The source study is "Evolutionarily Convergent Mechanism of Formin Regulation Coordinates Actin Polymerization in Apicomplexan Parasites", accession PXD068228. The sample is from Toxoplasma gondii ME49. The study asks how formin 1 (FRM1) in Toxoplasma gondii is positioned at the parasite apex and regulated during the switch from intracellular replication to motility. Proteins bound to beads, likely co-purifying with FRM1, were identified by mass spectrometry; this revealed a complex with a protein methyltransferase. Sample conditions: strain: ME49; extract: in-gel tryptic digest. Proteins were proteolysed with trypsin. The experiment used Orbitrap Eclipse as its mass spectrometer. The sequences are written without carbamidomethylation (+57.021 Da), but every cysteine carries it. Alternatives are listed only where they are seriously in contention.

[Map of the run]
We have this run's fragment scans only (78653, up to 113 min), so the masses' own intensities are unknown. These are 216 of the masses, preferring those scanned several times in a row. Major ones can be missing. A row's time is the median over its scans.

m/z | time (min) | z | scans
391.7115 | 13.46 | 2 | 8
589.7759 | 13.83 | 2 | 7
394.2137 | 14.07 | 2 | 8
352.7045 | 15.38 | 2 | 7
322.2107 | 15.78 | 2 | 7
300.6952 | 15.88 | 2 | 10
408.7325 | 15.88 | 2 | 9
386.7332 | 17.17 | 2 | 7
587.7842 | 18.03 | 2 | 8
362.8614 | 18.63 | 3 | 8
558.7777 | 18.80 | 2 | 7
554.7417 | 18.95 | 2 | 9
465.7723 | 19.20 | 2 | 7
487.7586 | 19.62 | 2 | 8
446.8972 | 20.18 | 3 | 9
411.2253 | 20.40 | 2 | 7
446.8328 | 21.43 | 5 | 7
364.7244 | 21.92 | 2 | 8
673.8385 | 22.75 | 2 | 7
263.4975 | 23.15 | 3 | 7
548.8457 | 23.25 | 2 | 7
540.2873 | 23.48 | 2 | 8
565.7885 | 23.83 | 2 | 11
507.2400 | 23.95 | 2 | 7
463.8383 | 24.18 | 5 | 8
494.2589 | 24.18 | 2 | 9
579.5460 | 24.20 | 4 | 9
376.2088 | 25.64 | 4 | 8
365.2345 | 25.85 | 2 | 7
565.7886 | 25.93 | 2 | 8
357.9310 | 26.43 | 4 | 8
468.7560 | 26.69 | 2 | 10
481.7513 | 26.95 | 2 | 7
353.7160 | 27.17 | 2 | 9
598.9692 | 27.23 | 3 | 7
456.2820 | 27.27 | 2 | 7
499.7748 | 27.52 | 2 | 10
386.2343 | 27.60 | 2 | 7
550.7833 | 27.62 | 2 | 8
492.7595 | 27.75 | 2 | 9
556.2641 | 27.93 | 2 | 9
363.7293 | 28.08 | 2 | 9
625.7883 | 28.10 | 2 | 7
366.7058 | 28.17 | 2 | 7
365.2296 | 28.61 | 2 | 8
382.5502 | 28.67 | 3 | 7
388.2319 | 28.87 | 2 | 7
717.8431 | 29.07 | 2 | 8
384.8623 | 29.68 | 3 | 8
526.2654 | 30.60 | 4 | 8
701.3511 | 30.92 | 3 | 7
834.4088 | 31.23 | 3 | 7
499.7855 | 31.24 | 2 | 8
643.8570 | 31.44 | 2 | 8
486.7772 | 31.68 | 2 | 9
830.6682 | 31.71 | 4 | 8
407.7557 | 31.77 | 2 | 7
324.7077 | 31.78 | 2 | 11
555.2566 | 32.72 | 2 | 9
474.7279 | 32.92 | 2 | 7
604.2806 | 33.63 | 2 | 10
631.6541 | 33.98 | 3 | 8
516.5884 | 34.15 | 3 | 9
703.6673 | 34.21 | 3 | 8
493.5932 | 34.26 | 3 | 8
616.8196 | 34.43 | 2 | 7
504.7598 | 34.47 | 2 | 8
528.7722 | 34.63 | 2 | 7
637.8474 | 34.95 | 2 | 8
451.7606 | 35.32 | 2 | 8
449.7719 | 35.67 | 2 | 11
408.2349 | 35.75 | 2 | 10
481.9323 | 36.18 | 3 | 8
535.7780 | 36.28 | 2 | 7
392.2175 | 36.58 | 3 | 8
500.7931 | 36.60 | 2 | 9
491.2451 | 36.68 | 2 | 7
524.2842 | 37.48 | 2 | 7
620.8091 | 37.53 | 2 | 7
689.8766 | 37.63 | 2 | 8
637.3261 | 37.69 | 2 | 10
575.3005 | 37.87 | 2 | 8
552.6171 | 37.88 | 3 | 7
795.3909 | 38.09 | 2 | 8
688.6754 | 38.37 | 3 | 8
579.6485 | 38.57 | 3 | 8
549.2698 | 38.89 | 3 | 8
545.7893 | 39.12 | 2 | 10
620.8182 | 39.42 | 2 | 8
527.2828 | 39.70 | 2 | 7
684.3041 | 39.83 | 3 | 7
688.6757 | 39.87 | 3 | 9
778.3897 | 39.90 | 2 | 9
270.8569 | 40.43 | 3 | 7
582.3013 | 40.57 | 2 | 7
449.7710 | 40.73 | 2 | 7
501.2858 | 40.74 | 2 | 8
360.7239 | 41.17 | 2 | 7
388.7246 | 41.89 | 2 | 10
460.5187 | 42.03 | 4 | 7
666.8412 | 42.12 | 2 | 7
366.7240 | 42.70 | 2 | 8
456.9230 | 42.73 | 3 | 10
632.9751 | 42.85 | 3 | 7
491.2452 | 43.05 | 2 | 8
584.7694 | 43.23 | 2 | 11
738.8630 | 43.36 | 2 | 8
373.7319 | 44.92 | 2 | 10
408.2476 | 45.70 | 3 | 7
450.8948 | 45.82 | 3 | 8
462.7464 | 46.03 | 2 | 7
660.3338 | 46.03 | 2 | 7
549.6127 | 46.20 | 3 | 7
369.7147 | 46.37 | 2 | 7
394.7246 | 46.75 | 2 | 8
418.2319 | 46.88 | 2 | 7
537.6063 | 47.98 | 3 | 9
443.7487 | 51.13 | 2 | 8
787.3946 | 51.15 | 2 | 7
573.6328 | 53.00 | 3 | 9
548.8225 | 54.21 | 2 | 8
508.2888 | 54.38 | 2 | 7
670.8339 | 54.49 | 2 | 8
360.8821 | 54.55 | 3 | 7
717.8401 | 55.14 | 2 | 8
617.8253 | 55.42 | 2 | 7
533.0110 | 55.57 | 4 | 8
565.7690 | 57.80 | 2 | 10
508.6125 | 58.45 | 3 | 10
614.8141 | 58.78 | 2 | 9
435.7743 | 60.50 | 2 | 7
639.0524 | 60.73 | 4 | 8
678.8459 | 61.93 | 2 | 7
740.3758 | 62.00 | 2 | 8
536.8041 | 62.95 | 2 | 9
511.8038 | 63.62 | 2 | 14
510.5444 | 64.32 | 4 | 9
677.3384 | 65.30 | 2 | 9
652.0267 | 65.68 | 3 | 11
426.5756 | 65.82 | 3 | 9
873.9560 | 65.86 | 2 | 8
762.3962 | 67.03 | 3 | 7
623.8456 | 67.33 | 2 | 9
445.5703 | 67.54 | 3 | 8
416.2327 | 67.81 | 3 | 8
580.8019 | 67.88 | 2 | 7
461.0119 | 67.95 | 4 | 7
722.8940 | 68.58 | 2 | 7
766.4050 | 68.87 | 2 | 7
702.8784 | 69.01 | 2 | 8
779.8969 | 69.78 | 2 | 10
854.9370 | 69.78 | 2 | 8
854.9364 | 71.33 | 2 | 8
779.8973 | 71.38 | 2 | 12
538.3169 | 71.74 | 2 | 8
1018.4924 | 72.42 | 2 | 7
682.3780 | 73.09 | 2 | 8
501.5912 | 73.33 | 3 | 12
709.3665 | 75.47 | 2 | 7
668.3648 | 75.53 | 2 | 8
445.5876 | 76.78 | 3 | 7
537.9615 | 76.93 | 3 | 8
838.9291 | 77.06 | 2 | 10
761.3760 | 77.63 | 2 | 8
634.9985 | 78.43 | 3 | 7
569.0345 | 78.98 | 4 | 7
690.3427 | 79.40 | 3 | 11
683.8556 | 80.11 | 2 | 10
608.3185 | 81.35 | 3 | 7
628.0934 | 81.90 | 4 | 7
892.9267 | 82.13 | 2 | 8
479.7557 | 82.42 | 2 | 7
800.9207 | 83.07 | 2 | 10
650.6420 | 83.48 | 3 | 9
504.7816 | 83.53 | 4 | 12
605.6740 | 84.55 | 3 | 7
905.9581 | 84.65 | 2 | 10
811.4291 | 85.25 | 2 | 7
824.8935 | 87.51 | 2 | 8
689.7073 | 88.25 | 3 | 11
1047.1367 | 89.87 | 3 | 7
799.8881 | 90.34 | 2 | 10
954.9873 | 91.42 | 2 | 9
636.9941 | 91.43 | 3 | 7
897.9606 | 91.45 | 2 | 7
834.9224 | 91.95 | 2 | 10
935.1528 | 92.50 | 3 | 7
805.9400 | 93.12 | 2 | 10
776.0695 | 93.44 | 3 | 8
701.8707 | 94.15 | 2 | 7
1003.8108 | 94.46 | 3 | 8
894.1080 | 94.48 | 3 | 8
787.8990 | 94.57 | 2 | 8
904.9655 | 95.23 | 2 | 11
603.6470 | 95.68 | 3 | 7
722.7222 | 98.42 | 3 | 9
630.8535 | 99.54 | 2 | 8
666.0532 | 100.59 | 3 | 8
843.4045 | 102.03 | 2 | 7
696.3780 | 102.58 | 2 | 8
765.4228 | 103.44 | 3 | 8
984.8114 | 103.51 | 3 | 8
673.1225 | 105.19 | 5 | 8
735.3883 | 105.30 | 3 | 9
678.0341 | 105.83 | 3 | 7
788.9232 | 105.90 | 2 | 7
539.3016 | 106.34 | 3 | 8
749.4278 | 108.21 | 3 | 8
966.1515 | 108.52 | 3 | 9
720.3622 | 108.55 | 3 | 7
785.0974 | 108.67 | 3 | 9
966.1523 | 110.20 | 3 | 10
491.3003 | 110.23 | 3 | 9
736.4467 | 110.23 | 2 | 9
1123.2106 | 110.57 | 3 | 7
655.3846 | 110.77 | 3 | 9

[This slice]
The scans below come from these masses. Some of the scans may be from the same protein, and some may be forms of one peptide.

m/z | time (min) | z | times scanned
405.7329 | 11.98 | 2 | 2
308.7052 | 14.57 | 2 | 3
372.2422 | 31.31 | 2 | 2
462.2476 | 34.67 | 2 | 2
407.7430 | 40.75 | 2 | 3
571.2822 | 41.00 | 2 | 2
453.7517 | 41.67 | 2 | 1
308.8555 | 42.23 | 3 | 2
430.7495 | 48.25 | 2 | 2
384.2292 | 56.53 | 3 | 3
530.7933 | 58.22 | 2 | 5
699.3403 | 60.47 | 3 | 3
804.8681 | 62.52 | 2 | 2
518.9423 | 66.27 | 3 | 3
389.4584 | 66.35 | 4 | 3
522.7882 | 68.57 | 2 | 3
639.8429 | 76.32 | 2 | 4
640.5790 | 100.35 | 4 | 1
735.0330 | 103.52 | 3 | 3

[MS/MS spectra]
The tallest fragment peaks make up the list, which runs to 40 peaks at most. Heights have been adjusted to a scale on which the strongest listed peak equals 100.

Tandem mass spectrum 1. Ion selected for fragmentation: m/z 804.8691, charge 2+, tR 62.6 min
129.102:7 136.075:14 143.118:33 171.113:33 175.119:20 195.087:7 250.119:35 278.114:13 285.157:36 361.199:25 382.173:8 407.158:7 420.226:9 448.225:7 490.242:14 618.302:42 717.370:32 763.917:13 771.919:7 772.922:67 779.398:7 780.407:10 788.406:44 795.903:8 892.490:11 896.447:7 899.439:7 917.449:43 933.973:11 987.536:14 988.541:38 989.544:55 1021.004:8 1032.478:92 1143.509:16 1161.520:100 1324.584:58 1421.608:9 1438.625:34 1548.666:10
Assignments: y9 (1161.520), y8 (1032.478), y10 (1324.584), y6 (788.406), y7 (917.449), y4 (618.302), b3 (285.157), int(NY-CO) (250.119), y11 (1438.625), b2 (171.113), a2 (143.118), y5 (717.370), y2 (361.199), y1 (175.119), y9-H2O (1143.509), y3 (490.242), immonium Y (136.075), int(NY) (278.114), y11-NH3 (1421.608), a4 (420.226), int(NYE) (407.158), b4 (448.225), y7-H2O (899.439)
Plausible peptides:
1. AVNYEDEAVQEWR: high

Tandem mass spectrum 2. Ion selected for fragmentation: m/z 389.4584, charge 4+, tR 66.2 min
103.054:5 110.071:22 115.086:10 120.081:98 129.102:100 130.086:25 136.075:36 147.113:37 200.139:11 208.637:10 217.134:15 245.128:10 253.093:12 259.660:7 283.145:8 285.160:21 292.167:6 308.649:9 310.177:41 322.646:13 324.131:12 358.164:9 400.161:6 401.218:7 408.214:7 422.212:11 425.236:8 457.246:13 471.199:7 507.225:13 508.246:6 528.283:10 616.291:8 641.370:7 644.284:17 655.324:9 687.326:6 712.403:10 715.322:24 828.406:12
Assignments: y1-H2O (129.102), immonium F (120.081), y2 (310.177), y1 (147.113), immonium Y (136.075), y1-NH3 (130.086), int(PFFDHA) (715.322), immonium H (110.071), int(PFFDH) (644.284), int(PF-CO) (217.134), int(PFFD) (507.225), y3 (457.246), int(DH) (253.093), int(DHA) (324.131), b2 (200.139), b7++ (422.212), int(PF) (245.128), y4 (528.283), y6 (712.403), y7++ (425.236), int(FDHA) (471.199), y5 (641.370), y2-H2O (292.167), int(FDH) (400.161)
Plausible peptides:
1. AKPFFDHALAFYK: high

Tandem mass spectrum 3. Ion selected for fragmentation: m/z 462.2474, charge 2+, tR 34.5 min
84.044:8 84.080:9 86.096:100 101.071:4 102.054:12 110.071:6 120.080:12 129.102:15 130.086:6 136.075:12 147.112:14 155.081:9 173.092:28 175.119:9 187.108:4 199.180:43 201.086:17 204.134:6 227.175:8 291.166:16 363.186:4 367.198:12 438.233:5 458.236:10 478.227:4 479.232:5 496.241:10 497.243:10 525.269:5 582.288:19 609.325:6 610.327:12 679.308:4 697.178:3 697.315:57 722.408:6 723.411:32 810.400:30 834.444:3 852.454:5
Assignments: immonium L/I (86.096), y7 (697.315), a2 (199.180), y8 (810.400), y6 (582.288), y3 (291.166), y1-H2O (129.102), y1 (147.112), immonium F (120.080), immonium K-NH3 (84.080), b2 (227.175), y2 (204.134), y1-NH3 (130.086), y4 (438.233), y5 (525.269), y7-H2O (679.308), y2-NH3 (187.108)
Plausible peptides:
1. ILDGSFSGK: high
Further peaks fit a co-eluting peptide: AELIEGYK/2 at m/z 461.75, with b2 (201.086), y3 (367.198), y4 (496.241), y5 (609.325), y6 (722.408)

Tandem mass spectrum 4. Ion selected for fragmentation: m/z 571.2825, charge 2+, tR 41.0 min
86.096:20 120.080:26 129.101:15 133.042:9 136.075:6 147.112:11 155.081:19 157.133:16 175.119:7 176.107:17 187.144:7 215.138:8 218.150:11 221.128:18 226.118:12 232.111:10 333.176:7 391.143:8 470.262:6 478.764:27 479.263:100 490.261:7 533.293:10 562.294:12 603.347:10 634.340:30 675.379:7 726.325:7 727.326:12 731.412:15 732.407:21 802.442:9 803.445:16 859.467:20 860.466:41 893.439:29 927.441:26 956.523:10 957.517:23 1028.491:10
Assignments: y6 (634.340), y8 (893.439), immonium F (120.080), immonium L/I (86.096), a2 (221.128), y1-H2O (129.101), y2 (218.150), y1 (147.112), y5 (533.293), immonium C(cam) (133.042), b3-H2O (391.143), y3 (333.176)
Plausible peptides:
1. FTCVTSLDAK: high
Further peaks fit a co-eluting peptide: AIPGAGALSGAGAK/2 at m/z 570.82, with y6 (490.261), y7 (603.347), y10 (802.442), y11 (859.467)

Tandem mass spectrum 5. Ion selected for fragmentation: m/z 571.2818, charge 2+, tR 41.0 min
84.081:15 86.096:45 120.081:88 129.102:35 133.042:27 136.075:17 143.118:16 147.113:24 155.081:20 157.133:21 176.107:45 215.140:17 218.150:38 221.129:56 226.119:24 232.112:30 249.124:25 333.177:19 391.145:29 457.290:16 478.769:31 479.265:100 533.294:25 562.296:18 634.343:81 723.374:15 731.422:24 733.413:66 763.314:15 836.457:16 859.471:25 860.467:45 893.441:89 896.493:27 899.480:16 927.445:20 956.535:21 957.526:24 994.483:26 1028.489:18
Same precursor as scan 4 and at about the same time. Recurring here: scan 4's y1, y2, y3, y5, y6 and y8.
Assignments: y8 (893.441), immonium F (120.081), y6 (634.343), y7 (733.413), a2 (221.129), immonium L/I (86.096), y2 (218.150), y1-H2O (129.102), b3-H2O (391.145), immonium C(cam) (133.042), y9 (994.483), y5 (533.294), b2 (249.124), y1 (147.113), y3 (333.177), immonium K-NH3 (84.081)
Plausible peptides:
1. FTCVTSLDAK: high

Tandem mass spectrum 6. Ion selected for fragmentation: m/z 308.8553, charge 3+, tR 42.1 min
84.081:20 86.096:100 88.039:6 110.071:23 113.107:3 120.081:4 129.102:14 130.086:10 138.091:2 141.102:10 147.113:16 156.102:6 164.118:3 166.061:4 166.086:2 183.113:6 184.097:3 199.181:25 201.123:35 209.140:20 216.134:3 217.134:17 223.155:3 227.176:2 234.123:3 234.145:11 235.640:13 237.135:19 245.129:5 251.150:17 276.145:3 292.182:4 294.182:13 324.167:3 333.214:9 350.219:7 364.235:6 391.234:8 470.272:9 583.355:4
Assignments: immonium L/I (86.096), a2 (201.123), int(LL-CO) (199.181), immonium H (110.071), int(HV-CO) (209.140), immonium K-NH3 (84.081), int(HV) (237.135), int(LH) (251.150), y1 (147.113), y1-H2O (129.102), y4++ (235.640), y2 (234.145), y1-NH3 (130.086), y4 (470.272), y3 (333.214), int(LHV) (350.219), a1 (88.039), int(LLH) (364.235), y5++ (292.182), y5 (583.355), int(LH-CO) (223.155), int(HVS) (324.167), y2-H2O (216.134), int(LL) (227.176)
Plausible peptides:
1. DLLLHVSK: high

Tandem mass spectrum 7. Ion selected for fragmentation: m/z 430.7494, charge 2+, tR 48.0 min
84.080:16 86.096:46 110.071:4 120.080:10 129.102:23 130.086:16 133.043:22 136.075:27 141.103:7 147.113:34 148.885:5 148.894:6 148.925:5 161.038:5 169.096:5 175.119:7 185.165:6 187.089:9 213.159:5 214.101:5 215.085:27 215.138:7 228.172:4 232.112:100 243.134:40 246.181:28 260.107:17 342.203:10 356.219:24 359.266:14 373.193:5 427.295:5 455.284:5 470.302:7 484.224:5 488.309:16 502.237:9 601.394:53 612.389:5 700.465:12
Assignments: a2 (232.112), y5 (601.394), immonium L/I (86.096), int(LE) (243.134), y1 (147.113), y2 (246.181), int(LEI) (356.219), y1-H2O (129.102), a1 (133.043), b2 (260.107), y1-NH3 (130.086), y4 (488.309), immonium K-NH3 (84.080), y3 (359.266), y6 (700.465), int(VLE) (342.203), b4 (502.237), int(LE-CO) (215.138), y4-H2O (470.302), int(VL-CO) (185.165), b3 (373.193), int(VL) (213.159), b4-H2O (484.224), y2-H2O (228.172)
Plausible peptides:
1. CVLEIVK: high

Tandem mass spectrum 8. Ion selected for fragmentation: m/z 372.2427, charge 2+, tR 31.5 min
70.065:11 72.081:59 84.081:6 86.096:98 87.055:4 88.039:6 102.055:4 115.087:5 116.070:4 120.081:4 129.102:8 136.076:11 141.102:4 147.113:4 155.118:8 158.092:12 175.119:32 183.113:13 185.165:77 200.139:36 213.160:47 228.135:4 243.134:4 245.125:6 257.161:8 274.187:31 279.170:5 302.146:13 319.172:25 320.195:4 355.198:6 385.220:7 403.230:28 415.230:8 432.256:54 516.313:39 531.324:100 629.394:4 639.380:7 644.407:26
Assignments: y5 (531.324), immonium L/I (86.096), a2 (185.165), immonium V (72.081), y4 (432.256), b2 (213.160), y1 (175.119), y6 (644.407), y3 (319.172), y3-NH3 (302.146), y1-NH3 (158.092), y4-NH3 (415.230), y5-H2O++ (257.161), y2-NH3 (245.125)
Plausible peptides:
1. VLVLGSR: high

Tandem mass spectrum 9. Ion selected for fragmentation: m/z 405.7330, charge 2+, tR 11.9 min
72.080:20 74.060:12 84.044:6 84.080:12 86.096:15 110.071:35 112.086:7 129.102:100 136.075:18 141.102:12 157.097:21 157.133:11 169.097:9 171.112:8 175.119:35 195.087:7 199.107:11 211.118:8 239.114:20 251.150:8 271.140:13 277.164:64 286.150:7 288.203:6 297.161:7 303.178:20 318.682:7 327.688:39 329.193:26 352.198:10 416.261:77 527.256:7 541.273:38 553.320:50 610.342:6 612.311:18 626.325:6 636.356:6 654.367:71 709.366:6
Assignments: a2 (129.102), y3 (416.261), y5 (654.367), y4++ (277.164), y4 (553.320), y5++ (327.688), y1 (175.119), immonium H (110.071), b2 (157.097), y2 (303.178), int(TH) (239.114), immonium V (72.080), immonium L/I (86.096), immonium T (74.060), int(THL) (352.198), int(HL) (251.150), int(TH-CO) (211.118), y2-NH3 (286.150), immonium R-NH3 (112.086), immonium Q-NH3 (84.044)
Plausible peptides:
1. GVTHLQR: high

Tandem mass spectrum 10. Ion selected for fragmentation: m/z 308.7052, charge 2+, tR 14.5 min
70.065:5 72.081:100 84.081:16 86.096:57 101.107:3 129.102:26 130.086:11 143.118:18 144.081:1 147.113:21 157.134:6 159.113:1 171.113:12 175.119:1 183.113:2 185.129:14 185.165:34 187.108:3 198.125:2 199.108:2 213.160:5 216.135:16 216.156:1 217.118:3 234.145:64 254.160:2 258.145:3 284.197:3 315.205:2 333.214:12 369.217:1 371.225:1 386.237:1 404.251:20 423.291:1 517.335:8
Assignments: none made
Plausible peptides: unidentified

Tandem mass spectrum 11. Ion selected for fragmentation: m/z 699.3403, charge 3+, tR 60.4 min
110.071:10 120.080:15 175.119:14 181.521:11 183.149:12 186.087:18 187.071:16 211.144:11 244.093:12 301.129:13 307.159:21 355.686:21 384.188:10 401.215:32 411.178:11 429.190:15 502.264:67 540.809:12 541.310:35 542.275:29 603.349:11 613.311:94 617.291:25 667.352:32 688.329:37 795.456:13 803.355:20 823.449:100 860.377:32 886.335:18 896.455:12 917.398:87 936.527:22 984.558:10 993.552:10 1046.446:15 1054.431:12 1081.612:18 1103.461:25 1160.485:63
Assignments: b7 (823.449), b5 (613.311), y9 (917.398), y4 (502.264), y12 (1160.485), y6 (688.329), y8 (860.377), y3 (401.215), b4 (542.275), y11 (1103.461), y5 (617.291), b8 (936.527), b6++ (355.686), b5++ (307.159), y7 (803.355), int(GE) (187.071), b3 (429.190), y10 (1046.446), y1 (175.119), a7 (795.456), b2 (301.129), int(GGE) (244.093), int(PL-CO) (183.149), b3-H2O (411.178), int(PL) (211.144), y3-NH3 (384.188), immonium H (110.071), b9 (993.552)
Plausible peptides:
1. HYQIAPLIGGEGGDADTPER: high

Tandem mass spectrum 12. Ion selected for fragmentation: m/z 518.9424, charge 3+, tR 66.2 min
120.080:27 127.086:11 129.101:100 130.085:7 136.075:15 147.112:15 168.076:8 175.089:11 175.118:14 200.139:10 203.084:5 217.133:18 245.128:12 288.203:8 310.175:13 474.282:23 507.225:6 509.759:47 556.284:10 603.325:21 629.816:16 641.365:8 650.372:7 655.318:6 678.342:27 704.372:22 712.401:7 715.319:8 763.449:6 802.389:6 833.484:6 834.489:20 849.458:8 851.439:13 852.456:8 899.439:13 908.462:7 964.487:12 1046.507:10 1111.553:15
Same neutral mass as scan 2, in a different charge state and at about the same time. Shared peaks include that scan's b2, y1, y2, y5 and y6.
Assignments: y1-H2O (129.101), immonium F (120.080), y11++ (678.342), y10++ (629.816), immonium Y (136.075), y9 (1111.553), y1 (147.112), y2 (310.175), y8 (964.487), b2 (200.139), y9++ (556.284), y5 (641.365), int(PFFDHA) (715.319), y7 (849.458), y6 (712.401), y1-NH3 (130.085), int(PFFD) (507.225)
Plausible peptides:
1. AKPFFDHALAFYK: high
Further peaks fit a co-eluting peptide: QGFTEWIR/2 at m/z 518.76, with y1 (175.118), y2 (288.203), y3 (474.282), y4 (603.325), y5 (704.372), y6 (851.439), y7 (908.462)

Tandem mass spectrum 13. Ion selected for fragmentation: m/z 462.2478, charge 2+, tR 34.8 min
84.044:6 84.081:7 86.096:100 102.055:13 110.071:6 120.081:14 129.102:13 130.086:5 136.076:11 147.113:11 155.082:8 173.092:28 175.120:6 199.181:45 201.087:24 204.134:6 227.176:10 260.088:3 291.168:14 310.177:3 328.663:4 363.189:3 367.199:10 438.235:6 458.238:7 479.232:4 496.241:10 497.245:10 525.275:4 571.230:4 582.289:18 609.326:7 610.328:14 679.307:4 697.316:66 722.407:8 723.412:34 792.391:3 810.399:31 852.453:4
The same precursor as scan 3 and at about the same time. Recurring here: scan 3's b2, y1, y2, y3, y4, y6, y7 and y8.
Assignments: immonium L/I (86.096), y7 (697.316), a2 (199.181), y8 (810.399), y6 (582.289), y3 (291.168), immonium F (120.081), y1-H2O (129.102), y1 (147.113), b2 (227.176), immonium K-NH3 (84.081), y2 (204.134), y4 (438.235), y1-NH3 (130.086), y7-H2O (679.307), y8-H2O (792.391), int(DGS) (260.088)
Plausible peptides:
1. ILDGSFSGK: high
Further peaks fit a co-eluting peptide: AELIEGYK/2 at m/z 461.75, with b2 (201.087), y2 (310.177), y3 (367.199), y4 (496.241), y5 (609.326), y6 (722.407)

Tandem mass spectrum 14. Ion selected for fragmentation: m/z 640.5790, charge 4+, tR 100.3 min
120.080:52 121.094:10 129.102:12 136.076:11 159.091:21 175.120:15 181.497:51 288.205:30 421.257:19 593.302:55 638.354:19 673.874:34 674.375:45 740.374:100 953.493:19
Assignments: y6 (740.374), y5 (593.302), immonium F (120.080), b12++ isotope (674.375), b12++ (673.874), b11++ (638.354), y8 (953.493), y3 (421.257), y1 (175.120)
Plausible peptides:
1. LDKLHIEESPLAMENVFGDFVR: fairly high

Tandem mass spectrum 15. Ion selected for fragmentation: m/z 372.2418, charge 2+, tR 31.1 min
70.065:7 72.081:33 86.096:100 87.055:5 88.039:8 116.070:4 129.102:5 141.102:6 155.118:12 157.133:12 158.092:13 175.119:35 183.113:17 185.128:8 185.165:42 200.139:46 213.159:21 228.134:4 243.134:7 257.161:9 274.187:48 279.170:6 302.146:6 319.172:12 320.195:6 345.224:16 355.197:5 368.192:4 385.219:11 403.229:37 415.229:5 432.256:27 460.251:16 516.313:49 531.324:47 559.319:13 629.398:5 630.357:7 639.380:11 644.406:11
Same precursor as scan 8 and at about the same time. Recurring here: scan 8's b2, y1, y3, y4, y5 and y6.
Assignments: immonium L/I (86.096), y5 (531.324), a2 (185.165), y1 (175.119), immonium V (72.081), y4 (432.256), b2 (213.159), y1-NH3 (158.092), y3 (319.172), y6 (644.406), y5-H2O++ (257.161), y3-NH3 (302.146), y4-NH3 (415.229)
Plausible peptides:
1. VLVLGSR: high

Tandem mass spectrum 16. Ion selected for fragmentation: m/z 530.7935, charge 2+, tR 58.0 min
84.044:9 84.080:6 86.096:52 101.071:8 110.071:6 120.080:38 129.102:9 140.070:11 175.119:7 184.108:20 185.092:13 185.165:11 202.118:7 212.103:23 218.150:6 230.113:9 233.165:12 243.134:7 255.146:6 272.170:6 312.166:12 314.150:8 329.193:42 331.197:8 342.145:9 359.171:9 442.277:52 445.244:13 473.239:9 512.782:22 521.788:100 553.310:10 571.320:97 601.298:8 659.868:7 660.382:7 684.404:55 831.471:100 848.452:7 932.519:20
Assignments: y7 (831.471), precursor-H2O++ (521.788), y5 (571.320), y6 (684.404), immonium L/I (86.096), y4 (442.277), y3 (329.193), immonium F (120.080), b2-H2O (212.103), y8 (932.519), y3-NH3 (312.166), y5-H2O (553.310), b4-NH3 (473.239), b2 (230.113), immonium E-H2O (84.044), b3-H2O (359.171), b5-H2O (601.298), a1 (101.071), y1 (175.119), int(IE) (243.134), a2 (202.118), y2-NH3 (255.146), y2 (272.170)
Plausible peptides:
1. QTFIEIGPR: high

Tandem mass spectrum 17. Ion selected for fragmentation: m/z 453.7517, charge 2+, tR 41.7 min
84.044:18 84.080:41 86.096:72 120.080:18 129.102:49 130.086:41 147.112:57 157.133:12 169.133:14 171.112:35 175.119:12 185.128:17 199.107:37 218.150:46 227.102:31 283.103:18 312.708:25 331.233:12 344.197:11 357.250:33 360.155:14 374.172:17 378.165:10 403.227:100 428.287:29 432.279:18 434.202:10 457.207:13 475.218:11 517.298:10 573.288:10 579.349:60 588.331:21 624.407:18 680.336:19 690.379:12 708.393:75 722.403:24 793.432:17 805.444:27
Assignments: y7++ (403.227), y6 (708.393), immonium L/I (86.096), y5 (579.349), y1 (147.112), y1-H2O (129.102), y2 (218.150), immonium K-NH3 (84.080), y1-NH3 (130.086), b2 (199.107), a2 (171.112), int(PE) (227.102), y7 (805.444), immonium E-H2O (84.044), y4 (432.279), immonium F (120.080), int(PEF) (374.172), int(LA) (185.128), int(EFT-H2O) (360.155), b4-H2O (457.207), y3 (331.233), y6-H2O (690.379), int(LA-CO) (157.133), b4 (475.218), int(EFT) (378.165)
Plausible peptides:
1. TPEFTLAK: high

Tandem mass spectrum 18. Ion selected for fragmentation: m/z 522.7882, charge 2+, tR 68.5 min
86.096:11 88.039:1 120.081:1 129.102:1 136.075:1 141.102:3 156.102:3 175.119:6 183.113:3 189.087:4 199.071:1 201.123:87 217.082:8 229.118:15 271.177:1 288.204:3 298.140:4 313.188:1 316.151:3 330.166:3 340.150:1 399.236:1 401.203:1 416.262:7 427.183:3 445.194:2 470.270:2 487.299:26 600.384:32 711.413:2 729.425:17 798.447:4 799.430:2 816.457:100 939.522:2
Assignments: y7 (816.457), a2 (201.123), y5 (600.384), y4 (487.299), y6 (729.425), b2 (229.118), immonium L/I (86.096), int(SE) (217.082), y3 (416.262), y1 (175.119), int(SE-CO) (189.087), b3-H2O (298.140), y7-H2O (798.447), b4-H2O (427.183), int(ISE) (330.166), y2 (288.204), b3 (316.151), y4-NH3 (470.270), b4 (445.194), y6-H2O (711.413), y7-NH3 (799.430), a1 (88.039), int(SE-H2O) (199.071), y2-NH3 (271.177), int(LAQ) (313.188), y3-NH3 (399.236), int(SELA) (401.203)
Plausible peptides:
1. DISELAQLR: high

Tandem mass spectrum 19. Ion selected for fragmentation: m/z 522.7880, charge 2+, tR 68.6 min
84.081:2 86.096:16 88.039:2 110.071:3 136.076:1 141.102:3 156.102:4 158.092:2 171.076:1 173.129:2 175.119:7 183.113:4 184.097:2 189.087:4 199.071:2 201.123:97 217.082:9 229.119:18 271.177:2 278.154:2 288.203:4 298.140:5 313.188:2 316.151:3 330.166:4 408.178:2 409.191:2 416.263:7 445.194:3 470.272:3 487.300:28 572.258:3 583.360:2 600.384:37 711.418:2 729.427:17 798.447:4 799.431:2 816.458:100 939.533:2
Same precursor as scan 18 and at about the same time. Recurring here: scan 18's b4, y1, y2, y3, y4, y5, y6 and y7.
Assignments: y7 (816.458), a2 (201.123), y5 (600.384), y4 (487.300), b2 (229.119), y6 (729.427), immonium L/I (86.096), int(SE) (217.082), y3 (416.263), y1 (175.119), b3-H2O (298.140), y7-H2O (798.447), int(SE-CO) (189.087), y2 (288.203), int(ISE) (330.166), b4 (445.194), y4-NH3 (470.272), b3 (316.151), y6-H2O (711.418), a1 (88.039), int(LAQ) (313.188), y1-NH3 (158.092), y5-NH3 (583.360), y7-NH3 (799.431), int(SE-H2O) (199.071), y2-NH3 (271.177)
Plausible peptides:
1. DISELAQLR: high

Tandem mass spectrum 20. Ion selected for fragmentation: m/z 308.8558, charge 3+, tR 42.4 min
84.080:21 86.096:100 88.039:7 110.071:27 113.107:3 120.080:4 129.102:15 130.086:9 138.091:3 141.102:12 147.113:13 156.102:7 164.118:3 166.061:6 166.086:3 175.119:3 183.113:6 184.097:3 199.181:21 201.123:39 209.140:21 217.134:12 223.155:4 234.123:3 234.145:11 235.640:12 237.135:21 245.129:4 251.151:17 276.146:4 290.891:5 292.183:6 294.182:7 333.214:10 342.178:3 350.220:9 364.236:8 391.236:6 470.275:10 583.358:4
Same precursor as scan 6 and at about the same time. Shared peaks include scan 6's y1, y2, y3, y4, y4++, y5 and y5++.
Assignments: immonium L/I (86.096), a2 (201.123), immonium H (110.071), immonium K-NH3 (84.080), int(HV) (237.135), int(HV-CO) (209.140), int(LH) (251.151), y1-H2O (129.102), y1 (147.113), y4++ (235.640), y2 (234.145), y4 (470.275), y3 (333.214), y1-NH3 (130.086), int(LHV) (350.220), int(LLH) (364.236), a1 (88.039), y5++ (292.183), int(LH-CO) (223.155), y5 (583.358)
Plausible peptides:
1. DLLLHVSK: high

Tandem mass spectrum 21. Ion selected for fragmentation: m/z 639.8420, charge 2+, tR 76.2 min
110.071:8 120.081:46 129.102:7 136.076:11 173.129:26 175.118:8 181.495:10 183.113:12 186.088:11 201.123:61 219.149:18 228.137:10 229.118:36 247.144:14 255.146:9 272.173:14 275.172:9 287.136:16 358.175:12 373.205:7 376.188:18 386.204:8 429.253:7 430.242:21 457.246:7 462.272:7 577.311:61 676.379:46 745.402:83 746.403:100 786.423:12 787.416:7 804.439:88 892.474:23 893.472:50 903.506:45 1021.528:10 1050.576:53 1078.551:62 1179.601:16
Assignments: y7 (804.439), y5 (577.311), a2 (201.123), y9 (1050.576), y6 (676.379), immonium F (120.081), y8 (903.506), b2 (229.118), y4 (430.242), int(VF-CO) (219.149), b3 (376.188), int(VF) (247.144), y2 (272.173), y7-H2O (786.423), b3-H2O (358.175), int(VQ) (228.137), y2-NH3 (255.146), y1 (175.118), b4-H2O (457.246), y7-NH3 (787.416)
Plausible peptides:
1. EVFVQVFGTPR: fairly high

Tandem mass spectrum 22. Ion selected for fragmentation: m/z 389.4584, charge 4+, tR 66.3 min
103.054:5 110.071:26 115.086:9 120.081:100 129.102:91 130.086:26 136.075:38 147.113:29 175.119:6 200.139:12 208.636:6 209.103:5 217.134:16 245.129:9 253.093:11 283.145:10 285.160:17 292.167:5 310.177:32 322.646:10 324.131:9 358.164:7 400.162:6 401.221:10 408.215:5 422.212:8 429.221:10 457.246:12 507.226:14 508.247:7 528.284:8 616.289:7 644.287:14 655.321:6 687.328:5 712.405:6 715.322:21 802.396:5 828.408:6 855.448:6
The same precursor as scan 2 and at about the same time. The peaks in common include scan 2's b2, b7++, y1, y2, y3, y4 and y6.
Assignments: immonium F (120.081), y1-H2O (129.102), immonium Y (136.075), y2 (310.177), y1 (147.113), immonium H (110.071), y1-NH3 (130.086), int(PFFDHA) (715.322), int(PF-CO) (217.134), int(PFFDH) (644.287), int(PFFD) (507.226), b2 (200.139), y3 (457.246), int(DH) (253.093), int(PF) (245.129), int(DHA) (324.131), b7++ (422.212), y4 (528.284), int(FDH) (400.162), y6 (712.405), int(HA) (209.103), y2-H2O (292.167)
Plausible peptides:
1. AKPFFDHALAFYK: high

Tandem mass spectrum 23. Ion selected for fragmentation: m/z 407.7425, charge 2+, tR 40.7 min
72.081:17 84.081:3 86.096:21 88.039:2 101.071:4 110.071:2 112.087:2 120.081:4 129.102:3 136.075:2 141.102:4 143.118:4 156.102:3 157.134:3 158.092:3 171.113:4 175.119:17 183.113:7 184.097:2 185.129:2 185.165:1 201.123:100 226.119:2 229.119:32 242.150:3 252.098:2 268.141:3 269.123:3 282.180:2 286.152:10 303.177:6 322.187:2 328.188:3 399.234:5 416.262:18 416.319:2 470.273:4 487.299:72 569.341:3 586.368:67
Assignments: a2 (201.123), y4 (487.299), y5 (586.368), b2 (229.119), immonium L/I (86.096), y3 (416.262), y1 (175.119), immonium V (72.081), y2-NH3 (286.152), y2 (303.177), precursor-NH3++ (399.234), y4-NH3 (470.273), int(VA-CO) (143.118), immonium Q (101.071), int(VA) (171.113), b3 (328.188), int(LQ) (242.150), int(AL-CO) (157.134), y1-NH3 (158.092), y5-NH3 (569.341), int(AL) (185.129), immonium R-NH3 (112.087), a1 (88.039)
Plausible peptides:
1. DLVALQR: high

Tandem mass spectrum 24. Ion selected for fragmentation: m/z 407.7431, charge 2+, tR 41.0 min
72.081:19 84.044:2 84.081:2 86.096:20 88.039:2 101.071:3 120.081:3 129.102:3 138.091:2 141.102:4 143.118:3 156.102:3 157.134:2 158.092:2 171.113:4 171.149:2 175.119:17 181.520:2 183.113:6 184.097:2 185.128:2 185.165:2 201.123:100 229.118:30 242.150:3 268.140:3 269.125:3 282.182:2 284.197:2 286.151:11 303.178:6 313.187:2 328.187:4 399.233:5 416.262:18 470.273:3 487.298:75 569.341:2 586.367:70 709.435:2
Same precursor as scan 23 and at about the same time. The peaks in common include that scan's b2, b3, y1, y2, y3, y4 and y5.
Assignments: a2 (201.123), y4 (487.298), y5 (586.367), b2 (229.118), immonium L/I (86.096), immonium V (72.081), y3 (416.262), y1 (175.119), y2-NH3 (286.151), y2 (303.178), precursor-NH3++ (399.233), int(VA) (171.113), b3 (328.187), y4-NH3 (470.273), immonium Q (101.071), int(LQ) (242.150), int(VA-CO) (143.118), int(AL-CO) (157.134), int(AL) (185.128), y5-NH3 (569.341), y1-NH3 (158.092), a1 (88.039), int(LVA) (284.197), immonium Q-NH3 (84.044), int(ALQ) (313.187)
Plausible peptides:
1. DLVALQR: high

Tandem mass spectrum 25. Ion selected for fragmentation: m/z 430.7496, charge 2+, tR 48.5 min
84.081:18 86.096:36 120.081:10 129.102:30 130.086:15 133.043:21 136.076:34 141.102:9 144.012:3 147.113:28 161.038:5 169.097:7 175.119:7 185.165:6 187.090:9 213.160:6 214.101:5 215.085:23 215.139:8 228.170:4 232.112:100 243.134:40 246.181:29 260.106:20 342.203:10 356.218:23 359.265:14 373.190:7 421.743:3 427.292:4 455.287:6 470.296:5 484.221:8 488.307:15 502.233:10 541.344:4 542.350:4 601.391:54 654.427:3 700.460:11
Same precursor as scan 7 and at about the same time. Recurring here: that scan's b3, b4, y1, y2, y3, y4, y5 and y6.
Assignments: a2 (232.112), y5 (601.391), int(LE) (243.134), immonium L/I (86.096), y1-H2O (129.102), y2 (246.181), y1 (147.113), int(LEI) (356.218), a1 (133.043), b2 (260.106), immonium K-NH3 (84.081), y1-NH3 (130.086), y4 (488.307), y3 (359.265), y6 (700.460), b4 (502.233), int(VLE) (342.203), int(LE-CO) (215.139), b4-H2O (484.221), b3 (373.190), int(VL-CO) (185.165), int(VLEI) (455.287), int(VL) (213.160), y4-H2O (470.296), y2-H2O (228.170), precursor-H2O++ (421.743)
Plausible peptides:
1. CVLEIVK: high

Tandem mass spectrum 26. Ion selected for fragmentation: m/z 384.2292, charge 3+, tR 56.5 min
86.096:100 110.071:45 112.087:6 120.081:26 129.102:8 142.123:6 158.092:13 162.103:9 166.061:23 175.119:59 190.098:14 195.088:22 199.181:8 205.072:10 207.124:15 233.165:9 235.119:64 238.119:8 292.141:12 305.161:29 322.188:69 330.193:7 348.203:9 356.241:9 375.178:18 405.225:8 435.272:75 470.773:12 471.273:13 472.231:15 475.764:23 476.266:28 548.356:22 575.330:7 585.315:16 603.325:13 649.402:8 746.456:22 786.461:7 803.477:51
Assignments: immonium L/I (86.096), y3 (435.272), y2 (322.188), int(PH) (235.119), y1 (175.119), y7 (803.477), immonium H (110.071), y2-NH3 (305.161), immonium F (120.081), y4 (548.356), y6 (746.456), int(HG) (195.088), b6-H2O (585.315), int(PH-CO) (207.124), y8++ isotope (471.273), b6 (603.325), y1-NH3 (158.092), int(PHG) (292.141), y8++ (470.773), b3 (348.203), b4 (405.225), y5 (649.402), a6 (575.330), b3-H2O (330.193), immonium R-NH3 (112.087)
Plausible peptides:
1. IPHGPTLIFR: high

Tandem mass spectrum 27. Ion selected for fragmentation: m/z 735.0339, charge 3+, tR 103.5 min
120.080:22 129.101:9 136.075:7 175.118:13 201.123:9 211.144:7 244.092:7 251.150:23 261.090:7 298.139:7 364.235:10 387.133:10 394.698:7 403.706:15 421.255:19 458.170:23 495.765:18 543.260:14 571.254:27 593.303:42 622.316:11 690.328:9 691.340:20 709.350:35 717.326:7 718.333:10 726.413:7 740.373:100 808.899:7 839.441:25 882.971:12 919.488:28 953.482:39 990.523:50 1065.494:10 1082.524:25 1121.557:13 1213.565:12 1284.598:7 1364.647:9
Compared with scan 14, this peptide measures about 356.21 Da lighter. The peaks in common include that scan's y1, y3, y5, y6 and y8. Moved by the same mass, divided by the ion's charge: that scan's b12++ to 495.765 (b9++ here).
Assignments: y6 (740.373), b9 (990.523), y5 (593.303), y8 (953.482), b6 (709.350), b8 (919.488), y9 (1082.524), y7 (839.441), b2 (251.150), immonium F (120.080), b6-H2O (691.340), y3 (421.255), b9++ (495.765), b7++ (403.706), y1 (175.118), b10 (1121.557), y10 (1213.565), b5 (622.316), b3 (364.235), y9-NH3 (1065.494), b12 (1364.647), y11 (1284.598), int(ME) (261.090), b7-H2O++ (394.698), int(PL) (211.144), int(EN) (244.092)
Plausible peptides:
1. LHIEESPLAMENVFGDFVR: high

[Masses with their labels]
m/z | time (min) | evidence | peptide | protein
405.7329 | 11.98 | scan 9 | GVTHLQR | Brix domain-containing protein (S8GJK5)
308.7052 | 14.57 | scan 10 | unlabelled | -
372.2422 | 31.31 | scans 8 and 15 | VLVLGSR | Brix domain-containing protein (S8GJK5)
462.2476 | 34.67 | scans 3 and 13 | ILDGSFSGK | Brix domain-containing protein (S8GJK5)
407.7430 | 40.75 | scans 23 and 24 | DLVALQR | Brix domain-containing protein (S8GJK5)
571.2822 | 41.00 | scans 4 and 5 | FTCVTSLDAK | Protein kinase (A0A125YJ45)
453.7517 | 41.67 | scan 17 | TPEFTLAK | Protein kinase (A0A125YJ45)
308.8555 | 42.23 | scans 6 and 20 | DLLLHVSK | Brix domain-containing protein (S8GJK5)
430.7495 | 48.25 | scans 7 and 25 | CVLEIVK | Brix domain-containing protein (S8GJK5)
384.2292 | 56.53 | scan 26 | IPHGPTLIFR | Brix domain-containing protein (S8GJK5)
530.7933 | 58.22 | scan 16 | QTFIEIGPR | Brix domain-containing protein (S8GJK5)
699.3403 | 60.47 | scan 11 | HYQIAPLIGGEGGDADTPER | Brix domain-containing protein (S8GJK5)
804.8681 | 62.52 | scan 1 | AVNYEDEAVQEWR | Protein kinase (A0A125YJ45)
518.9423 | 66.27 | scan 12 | AKPFFDHALAFYK | Brix domain-containing protein (S8GJK5)
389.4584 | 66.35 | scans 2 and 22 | AKPFFDHALAFYK | Brix domain-containing protein (S8GJK5)
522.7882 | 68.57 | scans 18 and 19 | DISELAQLR | Brix domain-containing protein (S8GJK5)
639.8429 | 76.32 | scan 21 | EVFVQVFGTPR | Brix domain-containing protein (S8GJK5)
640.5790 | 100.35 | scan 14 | LDKLHIEESPLAMENVFGDFVR | Brix domain-containing protein (S8GJK5)
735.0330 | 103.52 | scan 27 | LHIEESPLAMENVFGDFVR | Brix domain-containing protein (S8GJK5)

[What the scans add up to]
- Scans 1, 4, 5 and 17: 3 peptides of Protein kinase (TGME49_259710, A0A125YJ45). These scans cover residues 80-92, 132-139 and 216-225 of its 251 residues.
- Scans 2, 3, 6, 7, 8, 9, 11, 12, 13, 14, 15, 16, 18, 19, 20, 21, 22, 23, 24, 25, 26 and 27: 14 peptides of Brix domain-containing protein (TGME49_222000, S8GJK5). These scans cover residues 234-247, 274-282, 296-313, 359-369, 374-386, 396-440, 453-459 and 480-501 of its 517 residues.